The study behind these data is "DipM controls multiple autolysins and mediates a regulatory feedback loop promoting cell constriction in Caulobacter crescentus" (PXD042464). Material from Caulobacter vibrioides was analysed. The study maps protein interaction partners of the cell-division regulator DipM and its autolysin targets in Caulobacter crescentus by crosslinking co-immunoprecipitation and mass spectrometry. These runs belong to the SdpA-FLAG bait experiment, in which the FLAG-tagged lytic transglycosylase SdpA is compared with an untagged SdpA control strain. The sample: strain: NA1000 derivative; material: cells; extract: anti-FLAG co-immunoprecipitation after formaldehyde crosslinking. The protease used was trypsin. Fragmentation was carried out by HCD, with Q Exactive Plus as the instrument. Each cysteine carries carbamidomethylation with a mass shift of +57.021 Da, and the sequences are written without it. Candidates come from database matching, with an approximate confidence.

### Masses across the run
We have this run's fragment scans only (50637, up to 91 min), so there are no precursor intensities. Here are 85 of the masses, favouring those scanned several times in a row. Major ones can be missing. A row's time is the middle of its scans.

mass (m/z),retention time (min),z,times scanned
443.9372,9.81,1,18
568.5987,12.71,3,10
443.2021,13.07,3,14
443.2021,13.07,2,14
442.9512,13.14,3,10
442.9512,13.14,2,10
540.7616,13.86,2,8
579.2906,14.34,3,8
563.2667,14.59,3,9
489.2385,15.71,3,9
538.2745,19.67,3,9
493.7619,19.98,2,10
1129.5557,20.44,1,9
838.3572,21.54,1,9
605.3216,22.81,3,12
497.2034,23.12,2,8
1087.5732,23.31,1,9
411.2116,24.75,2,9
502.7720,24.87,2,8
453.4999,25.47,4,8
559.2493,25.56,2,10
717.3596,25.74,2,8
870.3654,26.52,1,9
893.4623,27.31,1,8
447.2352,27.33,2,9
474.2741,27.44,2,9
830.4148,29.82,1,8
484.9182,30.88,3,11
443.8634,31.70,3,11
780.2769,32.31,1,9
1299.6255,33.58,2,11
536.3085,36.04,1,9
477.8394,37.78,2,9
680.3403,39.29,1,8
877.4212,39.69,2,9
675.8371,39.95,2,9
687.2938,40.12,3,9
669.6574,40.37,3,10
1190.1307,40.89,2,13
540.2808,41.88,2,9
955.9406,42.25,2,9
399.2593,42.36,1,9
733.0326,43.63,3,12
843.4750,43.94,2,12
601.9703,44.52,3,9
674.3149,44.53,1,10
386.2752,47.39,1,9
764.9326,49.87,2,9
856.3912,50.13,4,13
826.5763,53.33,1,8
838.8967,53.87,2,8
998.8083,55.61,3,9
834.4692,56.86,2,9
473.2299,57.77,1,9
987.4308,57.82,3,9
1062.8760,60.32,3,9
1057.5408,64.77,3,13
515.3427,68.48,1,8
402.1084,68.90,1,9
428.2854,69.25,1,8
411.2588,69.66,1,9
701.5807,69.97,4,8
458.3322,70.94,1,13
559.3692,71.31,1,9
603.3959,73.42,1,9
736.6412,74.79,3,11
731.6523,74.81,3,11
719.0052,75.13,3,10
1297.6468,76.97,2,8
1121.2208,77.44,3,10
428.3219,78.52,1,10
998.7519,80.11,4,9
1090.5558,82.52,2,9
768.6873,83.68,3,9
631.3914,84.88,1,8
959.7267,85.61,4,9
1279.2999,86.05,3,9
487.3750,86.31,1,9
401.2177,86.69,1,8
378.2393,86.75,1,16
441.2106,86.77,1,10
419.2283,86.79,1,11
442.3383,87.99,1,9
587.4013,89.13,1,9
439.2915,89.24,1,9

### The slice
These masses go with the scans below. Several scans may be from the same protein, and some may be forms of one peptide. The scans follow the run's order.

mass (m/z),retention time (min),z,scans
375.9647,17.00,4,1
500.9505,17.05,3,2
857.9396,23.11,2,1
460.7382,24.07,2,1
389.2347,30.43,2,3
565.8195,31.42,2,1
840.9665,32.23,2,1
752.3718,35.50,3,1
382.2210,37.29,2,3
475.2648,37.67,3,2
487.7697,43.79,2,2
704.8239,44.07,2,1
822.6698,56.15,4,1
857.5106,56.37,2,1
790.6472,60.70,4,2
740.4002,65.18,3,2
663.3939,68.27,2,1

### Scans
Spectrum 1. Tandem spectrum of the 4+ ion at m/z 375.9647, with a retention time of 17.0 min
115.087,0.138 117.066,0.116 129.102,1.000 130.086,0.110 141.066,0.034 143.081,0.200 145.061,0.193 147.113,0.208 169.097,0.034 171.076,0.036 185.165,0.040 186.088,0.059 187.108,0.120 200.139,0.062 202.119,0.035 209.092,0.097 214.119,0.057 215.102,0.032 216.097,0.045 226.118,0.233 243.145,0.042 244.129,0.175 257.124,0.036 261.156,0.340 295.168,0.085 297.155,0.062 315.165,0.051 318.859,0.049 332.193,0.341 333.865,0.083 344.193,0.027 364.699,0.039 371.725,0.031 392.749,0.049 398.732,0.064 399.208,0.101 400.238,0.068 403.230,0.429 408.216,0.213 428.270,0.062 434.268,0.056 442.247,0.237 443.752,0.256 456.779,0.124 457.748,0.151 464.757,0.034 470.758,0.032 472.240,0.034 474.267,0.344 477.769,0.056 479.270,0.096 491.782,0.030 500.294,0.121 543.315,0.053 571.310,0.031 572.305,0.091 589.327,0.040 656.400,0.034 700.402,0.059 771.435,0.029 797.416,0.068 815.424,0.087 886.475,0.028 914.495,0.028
Annotated peaks: 129.102 [y1-18]; 403.230 [y4]; 474.267 [y5]; 332.193 [y3]; 261.156 [y2]; 408.216 [b8^2+]; 147.113 [y1]; 143.081 [int. AA]; 145.061 [b2]; 244.129 [y2-17]; 457.748 [b9^2+]; 115.087 [int. AA-28]; 187.108 [int. DV-28]; 117.066 [a2]; 130.086 [y1-17]; 399.208 [b8-18^2+]; 572.305 [b6]; 815.424 [b8]; 797.416 [b8-18]; 200.139 [int. AK]; 700.402 [b7]; 186.088 [int. AN]; 214.119 [int. AAA]; 315.165 [y3-17]; 216.097 [b3]; 243.145 [y2-18]; 257.124 [int. AAN]; 202.119 [y4^2+]; 472.240 [int. LDKD]; 215.102 [int. DV]; 914.495 [b9]; 344.193 [b4]
Best hit: SGAKLDKDVIAAANK
ID confidence: near certain

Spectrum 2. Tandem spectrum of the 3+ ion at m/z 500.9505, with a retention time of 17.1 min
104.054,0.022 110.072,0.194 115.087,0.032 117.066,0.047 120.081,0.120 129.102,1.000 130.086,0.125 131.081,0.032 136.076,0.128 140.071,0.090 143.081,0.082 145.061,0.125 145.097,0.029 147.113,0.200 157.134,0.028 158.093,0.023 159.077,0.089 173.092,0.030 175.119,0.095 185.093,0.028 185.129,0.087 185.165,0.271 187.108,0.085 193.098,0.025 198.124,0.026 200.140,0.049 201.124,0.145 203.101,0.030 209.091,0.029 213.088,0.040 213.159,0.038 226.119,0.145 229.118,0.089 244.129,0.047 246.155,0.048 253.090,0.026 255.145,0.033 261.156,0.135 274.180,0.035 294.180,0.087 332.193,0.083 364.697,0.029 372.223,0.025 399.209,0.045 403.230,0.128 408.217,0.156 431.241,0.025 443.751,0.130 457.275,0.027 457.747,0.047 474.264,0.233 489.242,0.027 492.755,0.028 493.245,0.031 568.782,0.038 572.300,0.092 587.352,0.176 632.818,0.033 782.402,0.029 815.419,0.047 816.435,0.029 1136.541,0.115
The same neutral mass as scan 1, at another charge and at about the same time. Shared peaks include that scan's b8, b8^2+, b9^2+, y1, y2, y3, y4 and y5.
Annotated peaks: 129.102 [y1-18]; 474.264 [y5]; 147.113 [y1]; 587.352 [y6]; 408.217 [b8^2+]; 261.156 [y2]; 403.230 [y4]; 145.061 [b2]; 130.086 [y1-17]; 572.300 [b6]; 294.180 [y6^2+]; 332.193 [y3]; 457.747 [b9^2+]; 117.066 [a2]; 815.419 [b8]; 244.129 [y2-17]; 399.209 [b8-18^2+]; 131.081 [y2^2+]; 457.275 [b5]
Best hit: SGAKLDKDVIAAANK
ID confidence: near certain

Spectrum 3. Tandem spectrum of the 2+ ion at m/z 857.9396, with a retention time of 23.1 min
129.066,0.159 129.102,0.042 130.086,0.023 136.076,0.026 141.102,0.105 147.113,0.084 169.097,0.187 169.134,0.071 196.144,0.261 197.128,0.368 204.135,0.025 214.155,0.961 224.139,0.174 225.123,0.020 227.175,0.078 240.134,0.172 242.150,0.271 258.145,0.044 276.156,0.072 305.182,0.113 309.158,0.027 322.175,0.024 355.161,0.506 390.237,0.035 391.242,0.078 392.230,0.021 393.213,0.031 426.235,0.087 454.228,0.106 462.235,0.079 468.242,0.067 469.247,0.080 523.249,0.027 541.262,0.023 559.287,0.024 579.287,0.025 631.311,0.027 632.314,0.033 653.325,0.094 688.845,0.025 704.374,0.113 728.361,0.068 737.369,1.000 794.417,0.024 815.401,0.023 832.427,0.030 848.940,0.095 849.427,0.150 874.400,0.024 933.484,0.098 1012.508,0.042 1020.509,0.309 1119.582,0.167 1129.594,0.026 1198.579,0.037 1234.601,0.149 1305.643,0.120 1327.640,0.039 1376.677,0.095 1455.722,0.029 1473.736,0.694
Annotated peaks: 737.369 [y14^2+]; 214.155 [a2]; 1473.736 [y14]; 355.161 [int. PAAD]; 1020.509 [y9]; 242.150 [b2]; 169.097 [int. PA]; 224.139 [b2-18]; 240.134 [int. PAA]; 1119.582 [y10]; 849.427 [precursor-17^2+]; 1234.601 [y11]; 1305.643 [y12]; 704.374 [y6]; 454.228 [int. PAADV]; 141.102 [int. PA-28]; 933.484 [y8]; 1376.677 [y13]; 848.940 [precursor-18^2+]; 653.325 [y12^2+]; 147.113 [y1]; 462.235 [y3]; 276.156 [y2]; 728.361 [y14-18^2+]; 258.145 [y2-18]; 129.102 [y1-18]; 393.213 [b4-17]; 832.427 [y7]; 1455.722 [y14-18]; 688.845 [y13^2+]; 322.175 [b3-17]; 815.401 [y7-17]; 541.262 [int. PAADVS]; 130.086 [y1-17]; 392.230 [b4-18]; 225.123 [b2-17]
Best hit: QIPAADVSTQGGKWEK
ID confidence: near certain

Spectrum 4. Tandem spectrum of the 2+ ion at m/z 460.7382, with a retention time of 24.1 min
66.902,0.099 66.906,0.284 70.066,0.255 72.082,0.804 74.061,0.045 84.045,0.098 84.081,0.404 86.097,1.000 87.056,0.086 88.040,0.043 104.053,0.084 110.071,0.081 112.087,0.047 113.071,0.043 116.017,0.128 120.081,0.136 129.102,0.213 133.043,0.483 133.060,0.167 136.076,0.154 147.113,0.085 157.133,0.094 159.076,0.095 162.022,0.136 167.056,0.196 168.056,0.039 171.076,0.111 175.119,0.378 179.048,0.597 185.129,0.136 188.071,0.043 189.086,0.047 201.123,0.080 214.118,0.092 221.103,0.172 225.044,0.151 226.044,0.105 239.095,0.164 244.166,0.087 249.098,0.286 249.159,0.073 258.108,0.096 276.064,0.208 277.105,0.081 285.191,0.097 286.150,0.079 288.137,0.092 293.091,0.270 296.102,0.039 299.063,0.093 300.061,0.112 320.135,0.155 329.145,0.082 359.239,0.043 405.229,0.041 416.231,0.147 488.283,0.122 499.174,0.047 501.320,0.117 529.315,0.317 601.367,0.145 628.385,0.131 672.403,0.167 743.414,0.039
Annotated peaks: 86.097 [immonium L/I]; 72.082 [immonium V]; 179.048 [y1]; 133.043 [immonium C(cam)]; 84.081 [immonium K-17]; 529.315 [b5]; 293.091 [y2]; 276.064 [y2-17]; 416.231 [b4]; 628.385 [b6]; 501.320 [a5]; 285.191 [b3]; 288.137 [int. GVM]; 87.056 [immonium N]; 104.053 [immonium M]
Best hit: KGVMIVNC
ID confidence: near certain

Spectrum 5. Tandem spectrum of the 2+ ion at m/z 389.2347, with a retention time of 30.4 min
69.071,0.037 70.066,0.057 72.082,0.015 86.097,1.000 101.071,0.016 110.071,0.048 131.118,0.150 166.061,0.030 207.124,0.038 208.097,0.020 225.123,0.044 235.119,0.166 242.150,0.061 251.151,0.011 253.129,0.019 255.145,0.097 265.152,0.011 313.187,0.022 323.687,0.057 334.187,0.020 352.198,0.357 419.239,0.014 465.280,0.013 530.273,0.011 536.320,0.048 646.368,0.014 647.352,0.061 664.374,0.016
Annotated peaks: 86.097 [immonium L/I]; 352.198 [y3]; 235.119 [int. PH]; 255.145 [y2]; 647.352 [y6-17]; 242.150 [b2]; 70.066 [immonium P]; 536.320 [y5]; 110.071 [immonium H]; 225.123 [b2-17]; 207.124 [int. PH-28]; 313.187 [b3]; 334.187 [y3-18]; 664.374 [y6]; 101.071 [immonium Q]; 72.082 [immonium V]; 419.239 [int. ALPH]; 465.280 [y4]
Best hit: IQALPHV
ID confidence: near certain

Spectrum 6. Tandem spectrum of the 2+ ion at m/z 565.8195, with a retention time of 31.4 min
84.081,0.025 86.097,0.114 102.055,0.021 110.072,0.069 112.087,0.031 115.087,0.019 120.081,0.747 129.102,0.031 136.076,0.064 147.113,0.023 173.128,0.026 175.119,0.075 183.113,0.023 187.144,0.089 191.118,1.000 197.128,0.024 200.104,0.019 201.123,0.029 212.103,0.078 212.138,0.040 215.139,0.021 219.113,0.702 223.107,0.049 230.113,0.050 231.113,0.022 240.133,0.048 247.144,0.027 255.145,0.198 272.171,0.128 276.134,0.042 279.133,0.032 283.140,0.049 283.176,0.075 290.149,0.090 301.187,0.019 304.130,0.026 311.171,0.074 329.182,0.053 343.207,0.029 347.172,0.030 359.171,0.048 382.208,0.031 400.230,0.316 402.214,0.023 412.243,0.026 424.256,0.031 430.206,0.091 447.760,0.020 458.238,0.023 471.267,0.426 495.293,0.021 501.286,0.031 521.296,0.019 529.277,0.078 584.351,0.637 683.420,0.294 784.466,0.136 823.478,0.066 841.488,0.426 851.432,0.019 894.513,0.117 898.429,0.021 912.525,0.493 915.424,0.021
Annotated peaks: 191.118 [a2]; 120.081 [immonium F]; 219.113 [b2]; 584.351 [y6]; 912.525 [y10]; 841.488 [y9]; 471.267 [y5]; 400.230 [y4]; 683.420 [y7]; 255.145 [y2-17]; 784.466 [y8]; 272.171 [y2]; 894.513 [y10-18]; 86.097 [immonium L/I]; 430.206 [b5-18]; 290.149 [b3]; 212.103 [int. AGT-18]; 529.277 [b6-18]; 175.119 [y1]; 823.478 [y9-18]; 329.182 [int. AGTV]; 230.113 [int. AGT]; 276.134 [int. FAG]; 112.087 [immonium R-17]; 347.172 [b4]; 343.207 [y3]; 201.123 [int. TV]; 173.128 [int. TV-28]; 412.243 [y9-18^2+]; 183.113 [int. TV-18]; 447.760 [y10-18^2+]; 521.296 [y11-18^2+]; 200.104 [int. AGA]
Best hit: AFAGTVIAGAPR
ID confidence: near certain

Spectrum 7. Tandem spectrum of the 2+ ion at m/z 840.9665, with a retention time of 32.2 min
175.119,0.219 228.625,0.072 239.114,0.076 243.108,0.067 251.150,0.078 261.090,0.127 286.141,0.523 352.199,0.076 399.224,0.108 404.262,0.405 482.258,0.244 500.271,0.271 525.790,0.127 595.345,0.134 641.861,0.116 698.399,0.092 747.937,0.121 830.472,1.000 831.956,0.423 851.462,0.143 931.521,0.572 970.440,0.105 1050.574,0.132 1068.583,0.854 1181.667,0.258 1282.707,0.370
Annotated peaks: 830.472 [y7]; 1068.583 [y9]; 931.521 [y8]; 286.141 [b3]; 831.956 [precursor-18^2+]; 404.262 [y3]; 1282.707 [y11]; 500.271 [b5]; 1181.667 [y10]; 482.258 [b5-18]; 175.119 [y1]; 851.462 [b8]; 595.345 [b6-18]; 1050.574 [y9-18]; 525.790 [y9-18^2+]; 747.937 [y13^2+]; 641.861 [y11^2+]; 399.224 [b4]; 698.399 [y12^2+]; 251.150 [int. LH]; 352.199 [int. TLH]; 239.114 [int. HT]
Best hit: ADVITLHTPLTDKTR
ID confidence: near certain

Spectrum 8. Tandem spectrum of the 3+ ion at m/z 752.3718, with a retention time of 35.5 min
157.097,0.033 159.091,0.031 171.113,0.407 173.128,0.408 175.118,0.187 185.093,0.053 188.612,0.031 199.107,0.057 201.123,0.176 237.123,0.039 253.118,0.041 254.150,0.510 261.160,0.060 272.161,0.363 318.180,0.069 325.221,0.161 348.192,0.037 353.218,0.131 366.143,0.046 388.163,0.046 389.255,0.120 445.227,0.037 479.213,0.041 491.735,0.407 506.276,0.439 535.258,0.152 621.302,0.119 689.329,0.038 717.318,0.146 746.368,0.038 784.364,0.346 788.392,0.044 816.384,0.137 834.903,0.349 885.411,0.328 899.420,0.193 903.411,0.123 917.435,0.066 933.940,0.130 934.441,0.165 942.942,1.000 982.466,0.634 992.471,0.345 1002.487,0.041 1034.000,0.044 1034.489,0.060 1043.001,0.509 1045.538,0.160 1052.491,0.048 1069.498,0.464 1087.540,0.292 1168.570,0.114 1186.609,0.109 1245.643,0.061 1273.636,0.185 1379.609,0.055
Annotated peaks: 942.942 [y16^2+]; 982.466 [y8]; 254.150 [b3-18]; 1043.001 [y18^2+]; 1069.498 [y9]; 506.276 [y4]; 173.128 [int. TV-28]; 171.113 [b2]; 491.735 [y8^2+]; 272.161 [b3]; 834.903 [y14^2+]; 784.364 [y6]; 992.471 [y17^2+]; 885.411 [y7]; 1087.540 [b10]; 899.420 [y15^2+]; 175.118 [y1]; 1273.636 [b12]; 201.123 [int. TV]; 934.441 [y16-17^2+]; 535.258 [y9^2+]; 353.218 [b4-18]; 933.940 [y16-18^2+]; 621.302 [y5]; 1168.570 [y10]; 1186.609 [b11]; 1245.643 [a12]; 1034.489 [y18-17^2+]; 199.107 [int. PT]; 185.093 [int. SP]; 1034.000 [y18-18^2+]; 479.213 [int. YDSL]; 746.368 [precursor-18^3+]; 157.097 [int. SP-28]
Best hit: GITVSESRQEVSPTYDSLMR
ID confidence: near certain

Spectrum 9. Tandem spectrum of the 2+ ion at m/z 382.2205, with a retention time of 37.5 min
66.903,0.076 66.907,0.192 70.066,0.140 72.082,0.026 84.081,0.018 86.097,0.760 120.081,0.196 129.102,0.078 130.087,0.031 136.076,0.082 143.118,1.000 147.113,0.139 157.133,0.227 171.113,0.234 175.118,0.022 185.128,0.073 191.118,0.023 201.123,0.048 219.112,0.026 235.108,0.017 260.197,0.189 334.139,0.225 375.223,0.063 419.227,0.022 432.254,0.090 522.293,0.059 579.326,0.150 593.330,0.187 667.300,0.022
Annotated peaks: 143.118 [a2]; 86.097 [immonium L/I]; 171.113 [b2]; 157.133 [int. LA-28]; 334.139 [int. AFD]; 120.081 [immonium F]; 260.197 [y2]; 593.330 [y5]; 147.113 [y1]; 129.102 [y1-18]; 185.128 [int. LA]; 375.223 [y3]; 522.293 [y4]; 130.087 [y1-17]; 219.112 [int. AF]; 191.118 [int. AF-28]; 84.081 [immonium K-17]
Best hit: GLAFDIK
ID confidence: near certain

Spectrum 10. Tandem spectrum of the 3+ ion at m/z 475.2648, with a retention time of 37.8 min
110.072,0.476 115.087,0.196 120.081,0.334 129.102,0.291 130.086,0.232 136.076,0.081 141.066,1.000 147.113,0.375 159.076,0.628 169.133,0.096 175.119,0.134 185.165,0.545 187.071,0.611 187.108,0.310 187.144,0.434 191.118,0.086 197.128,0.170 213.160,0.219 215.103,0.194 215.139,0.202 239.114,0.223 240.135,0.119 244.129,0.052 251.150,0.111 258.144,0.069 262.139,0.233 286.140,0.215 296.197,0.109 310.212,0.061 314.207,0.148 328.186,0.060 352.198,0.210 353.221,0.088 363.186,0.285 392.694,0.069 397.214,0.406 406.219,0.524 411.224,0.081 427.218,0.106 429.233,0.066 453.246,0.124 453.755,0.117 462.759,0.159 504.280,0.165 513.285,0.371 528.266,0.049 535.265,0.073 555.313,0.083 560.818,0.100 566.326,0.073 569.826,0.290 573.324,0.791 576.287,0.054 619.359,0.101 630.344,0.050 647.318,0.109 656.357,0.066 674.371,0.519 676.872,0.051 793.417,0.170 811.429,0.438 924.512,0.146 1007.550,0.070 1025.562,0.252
Relative to scan 7, the neutral mass is about 257.15 Da lighter. Recurring here: that scan's b3. Moved by the same mass: that scan's y3 to 147.113 (y1 here), y7 to 573.324 (y5 here), y8 to 674.371 (y6 here), y9 to 811.429 (y7 here), y10 to 924.512 (y8 here).
Annotated peaks: 573.324 [y5]; 159.076 [a2]; 187.071 [b2]; 185.165 [int. VI-28]; 406.219 [y7^2+]; 674.371 [y6]; 110.072 [immonium H]; 811.429 [y7]; 187.144 [int. IT-28]; 397.214 [y7-18^2+]; 147.113 [y1]; 513.285 [y9^2+]; 187.108 [int. DV-28]; 129.102 [y1-18]; 569.826 [y10^2+]; 363.186 [y3]; 1025.562 [y9]; 262.139 [y2]; 130.086 [y1-17]; 239.114 [int. HT]; 213.160 [int. VI]; 286.140 [b3]; 352.198 [int. TLH]; 215.139 [int. IT]; 215.103 [int. DV]; 197.128 [int. IT-18]; 793.417 [y7-18]; 504.280 [y9-18^2+]; 462.759 [y8^2+]; 314.207 [int. VIT]; 924.512 [y8]; 453.246 [int. TLHT]; 453.755 [y8-18^2+]; 251.150 [int. LH]; 296.197 [int. VIT-18]; 427.218 [int. PLTD]; 619.359 [y11^2+]; 560.818 [y10-18^2+]; 555.313 [y5-18]; 1007.550 [y9-18]; 258.144 [a3]; 656.357 [y6-18]; 429.233 [int. DVIT]; 328.186 [int. DVI]; 244.129 [y2-18]; 676.872 [y12^2+]
Best hit: ADVITLHTPLTDK
ID confidence: near certain

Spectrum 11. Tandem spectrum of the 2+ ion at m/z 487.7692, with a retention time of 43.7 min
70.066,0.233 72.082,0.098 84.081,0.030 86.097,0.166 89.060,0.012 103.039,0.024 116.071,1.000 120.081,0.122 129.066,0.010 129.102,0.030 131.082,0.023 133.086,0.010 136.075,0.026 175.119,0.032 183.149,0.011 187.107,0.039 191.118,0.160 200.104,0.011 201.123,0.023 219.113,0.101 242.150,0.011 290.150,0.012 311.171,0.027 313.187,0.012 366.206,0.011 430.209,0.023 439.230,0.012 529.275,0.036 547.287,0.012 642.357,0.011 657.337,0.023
Against scan 6, the neutral mass is about 156.10 Da lighter. Shared peaks include scan 6's b2 and b3. Moved by the same mass: that scan's y2 to 116.071 (y1 here), y3 to 187.107 (y2 here).
Annotated peaks: 116.071 [y1]; 70.066 [immonium P]; 86.097 [immonium L/I]; 191.118 [a2]; 120.081 [immonium F]; 219.113 [b2]; 72.082 [immonium V]; 187.107 [y2]; 529.275 [b6-18]; 430.209 [b5-18]; 201.123 [int. TV]; 547.287 [b6]; 313.187 [int. IAGA]; 290.150 [b3]; 200.104 [int. AGA]; 642.357 [b7-18]; 242.150 [int. IAG]; 129.066 [int. AG]
Best hit: AFAGTVIAGAP
ID confidence: near certain

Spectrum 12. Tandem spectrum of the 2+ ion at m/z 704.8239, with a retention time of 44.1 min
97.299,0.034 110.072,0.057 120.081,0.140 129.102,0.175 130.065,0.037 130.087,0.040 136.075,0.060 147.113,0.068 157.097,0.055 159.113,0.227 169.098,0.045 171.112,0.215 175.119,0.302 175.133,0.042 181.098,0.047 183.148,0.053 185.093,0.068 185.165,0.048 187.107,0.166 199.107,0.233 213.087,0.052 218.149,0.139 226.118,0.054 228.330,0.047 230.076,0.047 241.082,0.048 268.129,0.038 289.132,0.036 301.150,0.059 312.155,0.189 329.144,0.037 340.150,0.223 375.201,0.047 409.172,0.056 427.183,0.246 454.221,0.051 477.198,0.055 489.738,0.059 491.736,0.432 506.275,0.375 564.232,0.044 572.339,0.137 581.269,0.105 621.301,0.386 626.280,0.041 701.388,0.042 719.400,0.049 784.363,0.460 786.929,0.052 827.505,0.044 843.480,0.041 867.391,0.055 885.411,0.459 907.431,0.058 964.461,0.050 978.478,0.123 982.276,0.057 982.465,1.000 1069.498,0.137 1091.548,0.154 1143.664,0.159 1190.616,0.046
Relative to scan 8, this peptide measures about 846.46 Da lighter. The peaks in common include that scan's y1, y4, y5, y6, y7, y8, y8^2+ and y9. Moved by the same mass: scan 8's b10 to 241.082 (b2 here), b11 to 340.150 (b3 here), b12 to 427.183 (b4 here).
Annotated peaks: 982.465 [y8]; 784.363 [y6]; 885.411 [y7]; 491.736 [y8^2+]; 621.301 [y5]; 506.275 [y4]; 175.119 [y1]; 427.183 [b4]; 199.107 [int. PT]; 159.113 [int. VS-28]; 340.150 [b3]; 171.112 [int. PT-28]; 312.155 [a3]; 187.107 [int. VS]; 1069.498 [y9]; 185.093 [int. SP]; 136.075 [immonium Y]; 409.172 [b4-18]; 477.198 [int. PTYD]; 157.097 [int. SP-28]; 213.087 [a2]; 964.461 [y8-18]; 241.082 [b2]; 181.098 [int. PT-18]; 169.098 [int. VS-18]; 564.232 [int. PTYDS]; 289.132 [y2-17]
Best hit: [-17.0265]-QEVSPTYDSLMR
ID confidence: near certain

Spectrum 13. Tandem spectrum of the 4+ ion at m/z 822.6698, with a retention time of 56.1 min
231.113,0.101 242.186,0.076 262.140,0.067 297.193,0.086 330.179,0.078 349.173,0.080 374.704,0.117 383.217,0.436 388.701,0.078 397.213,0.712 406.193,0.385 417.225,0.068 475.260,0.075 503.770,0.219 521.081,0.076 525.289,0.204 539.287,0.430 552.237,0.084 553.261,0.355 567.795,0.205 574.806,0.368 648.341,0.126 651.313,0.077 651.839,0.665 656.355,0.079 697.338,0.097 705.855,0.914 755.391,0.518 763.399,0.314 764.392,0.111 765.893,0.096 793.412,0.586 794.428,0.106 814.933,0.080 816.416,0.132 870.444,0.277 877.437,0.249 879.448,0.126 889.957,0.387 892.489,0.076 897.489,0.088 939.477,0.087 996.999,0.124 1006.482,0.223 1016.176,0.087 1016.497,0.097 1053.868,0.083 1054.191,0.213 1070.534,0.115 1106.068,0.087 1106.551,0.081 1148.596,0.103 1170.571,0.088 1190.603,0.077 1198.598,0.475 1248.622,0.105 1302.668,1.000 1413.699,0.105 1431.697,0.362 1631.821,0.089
Annotated peaks: 1302.668 [y12]; 705.855 [b14^2+]; 397.213 [b7^2+]; 651.839 [y12^2+]; 793.412 [b7]; 755.391 [b15^2+]; 1198.598 [y23^2+]; 539.287 [b11^2+]; 889.957 [y16^2+]; 406.193 [y4]; 574.806 [b12^2+]; 1431.697 [y13]; 553.261 [y5]; 763.399 [y7]; 870.444 [b17-18^2+]; 877.437 [y8]; 1006.482 [y9]; 503.770 [b10^2+]; 567.795 [y10^2+]; 816.416 [y15^2+]; 648.341 [b13^2+]; 879.448 [b17^2+]; 996.999 [y18^2+]; 1070.534 [y19^2+]; 1413.699 [y13-18]; 1148.596 [b12]; 697.338 [b14-17^2+]; 765.893 [y14^2+]; 1631.821 [y15]; 939.477 [y17^2+]; 1016.176 [y29^3+]; 297.193 [int. PAK]; 1053.868 [y30^3+]; 349.173 [y3]; 656.355 [b6]; 388.701 [b7-17^2+]; 892.489 [b8]; 242.186 [b2]; 475.260 [b9^2+]; 262.140 [y2]
Best hit: KLLDEGHVGGAAFDVFTVEPAKENPLFGSDK
ID confidence: near certain

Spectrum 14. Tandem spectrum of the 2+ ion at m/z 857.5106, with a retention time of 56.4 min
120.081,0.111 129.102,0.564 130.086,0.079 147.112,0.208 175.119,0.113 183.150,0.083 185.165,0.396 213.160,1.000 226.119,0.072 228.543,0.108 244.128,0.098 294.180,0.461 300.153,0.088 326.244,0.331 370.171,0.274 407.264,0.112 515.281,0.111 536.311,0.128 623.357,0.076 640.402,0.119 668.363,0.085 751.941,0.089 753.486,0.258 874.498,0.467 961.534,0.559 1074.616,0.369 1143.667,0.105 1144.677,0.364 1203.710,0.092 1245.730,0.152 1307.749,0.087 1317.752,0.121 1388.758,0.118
Annotated peaks: 213.160 [b2]; 129.102 [y1-18]; 961.534 [y9]; 874.498 [y8]; 294.180 [y2]; 185.165 [a2]; 1074.616 [y10]; 326.244 [b3]; 753.486 [b7]; 147.112 [y1]; 536.311 [y4]; 1317.752 [y12]; 640.402 [b6]; 1388.758 [y13]; 407.264 [y3]; 120.081 [immonium F]; 244.128 [int. DK]; 300.153 [int. IAD]; 1307.749 [b13]; 130.086 [y1-17]
Best hit: VLIADKLSPAAVEIFK
ID confidence: near certain

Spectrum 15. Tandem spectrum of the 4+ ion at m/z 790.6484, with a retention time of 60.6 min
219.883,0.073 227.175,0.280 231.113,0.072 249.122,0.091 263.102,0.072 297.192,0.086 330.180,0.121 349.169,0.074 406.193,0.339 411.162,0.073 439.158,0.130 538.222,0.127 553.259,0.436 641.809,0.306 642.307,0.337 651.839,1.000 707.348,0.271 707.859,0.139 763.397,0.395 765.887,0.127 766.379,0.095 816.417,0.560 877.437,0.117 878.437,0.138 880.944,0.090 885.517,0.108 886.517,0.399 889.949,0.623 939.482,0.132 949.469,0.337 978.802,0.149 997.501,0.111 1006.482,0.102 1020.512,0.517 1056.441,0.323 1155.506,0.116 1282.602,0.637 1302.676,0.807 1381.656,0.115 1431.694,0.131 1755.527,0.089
Compared with scan 13, this peptide measures about 128.09 Da lighter. The peaks in common include that scan's y9, y12, y12^2+, y13, y14^2+, y15^2+, y16^2+ and y17^2+. Shifted by that mass, divided by the ion's charge: scan 13's b12 to 1020.512 (b11 here), b14^2+ to 641.809 (b13^2+ here).
Annotated peaks: 651.839 [y12^2+]; 1302.676 [y12]; 1282.602 [b13]; 889.949 [y16^2+]; 816.417 [y15^2+]; 1020.512 [b11]; 553.259 [y5]; 763.397 [y7]; 406.193 [y4]; 642.307 [b13^2+ isotope]; 949.469 [b10]; 641.809 [b13^2+]; 227.175 [b2]; 707.348 [y13-18^2+]; 878.437 [b9]; 939.482 [y17^2+]; 1431.694 [y13]; 439.158 [int. DEGH]; 765.887 [y14^2+]; 877.437 [y8]; 1381.656 [b14]; 1006.482 [y9]; 249.122 [int. FT]; 880.944 [y16-18^2+]; 297.192 [int. PAK]; 349.169 [y3]; 263.102 [int. FD]; 231.113 [int. FT-18]
Best hit: LLDEGHVGGAAFDVFTVEPAKENPLFGSDK
ID confidence: near certain

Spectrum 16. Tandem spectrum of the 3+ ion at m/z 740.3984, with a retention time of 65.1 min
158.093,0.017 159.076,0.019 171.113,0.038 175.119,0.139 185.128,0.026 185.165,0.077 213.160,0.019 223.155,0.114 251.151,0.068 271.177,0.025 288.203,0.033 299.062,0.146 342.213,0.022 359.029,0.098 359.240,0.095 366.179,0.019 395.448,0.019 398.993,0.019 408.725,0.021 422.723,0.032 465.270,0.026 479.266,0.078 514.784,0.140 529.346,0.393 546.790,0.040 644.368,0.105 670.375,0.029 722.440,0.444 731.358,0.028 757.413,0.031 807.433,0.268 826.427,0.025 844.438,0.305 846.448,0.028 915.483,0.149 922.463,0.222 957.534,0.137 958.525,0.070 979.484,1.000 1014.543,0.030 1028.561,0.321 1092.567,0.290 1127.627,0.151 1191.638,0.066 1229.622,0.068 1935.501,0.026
Annotated peaks: 979.484 [y9]; 529.346 [y5]; 1028.561 [b10]; 844.438 [b8]; 1092.567 [y10]; 807.433 [y7]; 922.463 [y8]; 1127.627 [b11]; 514.784 [b10^2+]; 175.119 [y1]; 957.534 [b9]; 644.368 [y6]; 359.240 [y3]; 479.266 [b9^2+]; 185.165 [int. VI-28]; 1191.638 [y11]; 546.790 [y10^2+]; 171.113 [int. GL]; 288.203 [y2]; 422.723 [b8^2+]; 731.358 [b7]; 185.128 [int. IA]; 271.177 [y2-17]; 826.427 [b8-18]; 342.213 [y3-17]; 213.160 [int. VI]; 366.179 [b7^2+]; 159.076 [b2]; 158.093 [y1-17]
Best hit: TGLSKDELIAVIGDYDGIAIR
ID confidence: very likely

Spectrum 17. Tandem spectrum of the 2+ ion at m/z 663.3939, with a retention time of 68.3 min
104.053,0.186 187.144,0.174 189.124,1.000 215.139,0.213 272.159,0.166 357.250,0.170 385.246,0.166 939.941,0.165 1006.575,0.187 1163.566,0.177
Annotated peaks: 189.124 [y2]; 215.139 [b2]; 1006.575 [b12-18]; 187.144 [a2]; 357.250 [a4]; 385.246 [b4]; 272.159 [b3]
Best hit: TLGLIGAGNIGGIVA
ID confidence: very likely

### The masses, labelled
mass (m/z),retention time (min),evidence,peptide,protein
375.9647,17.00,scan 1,SGAKLDKDVIAAANK,D-3-phosphoglycerate dehydrogenase (A0A0H3CCT7)
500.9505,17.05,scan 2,SGAKLDKDVIAAANK,D-3-phosphoglycerate dehydrogenase (A0A0H3CCT7)
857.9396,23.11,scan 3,QIPAADVSTQGGKWEK,D-3-phosphoglycerate dehydrogenase (A0A0H3CCT7)
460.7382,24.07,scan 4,KGVMIVNC,D-3-phosphoglycerate dehydrogenase (A0A0H3CCT7)
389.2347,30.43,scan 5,IQALPHV,D-3-phosphoglycerate dehydrogenase (A0A0H3CCT7)
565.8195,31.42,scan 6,AFAGTVIAGAPR,D-3-phosphoglycerate dehydrogenase (A0A0H3CCT7)
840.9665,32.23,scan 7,ADVITLHTPLTDKTR,D-3-phosphoglycerate dehydrogenase (A0A0H3CCT7)
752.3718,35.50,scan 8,GITVSESRQEVSPTYDSLMR,D-3-phosphoglycerate dehydrogenase (A0A0H3CCT7)
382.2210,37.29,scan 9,GLAFDIK,D-3-phosphoglycerate dehydrogenase (A0A0H3CCT7)
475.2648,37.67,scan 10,ADVITLHTPLTDK,D-3-phosphoglycerate dehydrogenase (A0A0H3CCT7)
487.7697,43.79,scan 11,AFAGTVIAGAP,D-3-phosphoglycerate dehydrogenase (A0A0H3CCT7)
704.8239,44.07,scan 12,[-17.0265]-QEVSPTYDSLMR,D-3-phosphoglycerate dehydrogenase (A0A0H3CCT7)
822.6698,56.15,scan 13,KLLDEGHVGGAAFDVFTVEPAKENPLFGSDK,D-3-phosphoglycerate dehydrogenase (A0A0H3CCT7)
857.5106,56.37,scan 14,VLIADKLSPAAVEIFK,D-3-phosphoglycerate dehydrogenase (A0A0H3CCT7)
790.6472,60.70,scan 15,LLDEGHVGGAAFDVFTVEPAKENPLFGSDK,D-3-phosphoglycerate dehydrogenase (A0A0H3CCT7)
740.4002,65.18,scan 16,TGLSKDELIAVIGDYDGIAIR,D-3-phosphoglycerate dehydrogenase (A0A0H3CCT7)
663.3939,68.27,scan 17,TLGLIGAGNIGGIVA,D-3-phosphoglycerate dehydrogenase (A0A0H3CCT7)

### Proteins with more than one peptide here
- Scans 1, 2, 3, 4, 5, 6, 7, 8, 9, 10, 11, 12, 13, 14, 15, 16 and 17: 16 peptides of D-3-phosphoglycerate dehydrogenase (CCNA_03322, A0A0H3CCT7). These scans cover residues 6-21, 24-66, 117-132, 144-158, 197-211, 224-231, 244-274, 396-415, 426-437 and 512-518 of its 526 residues.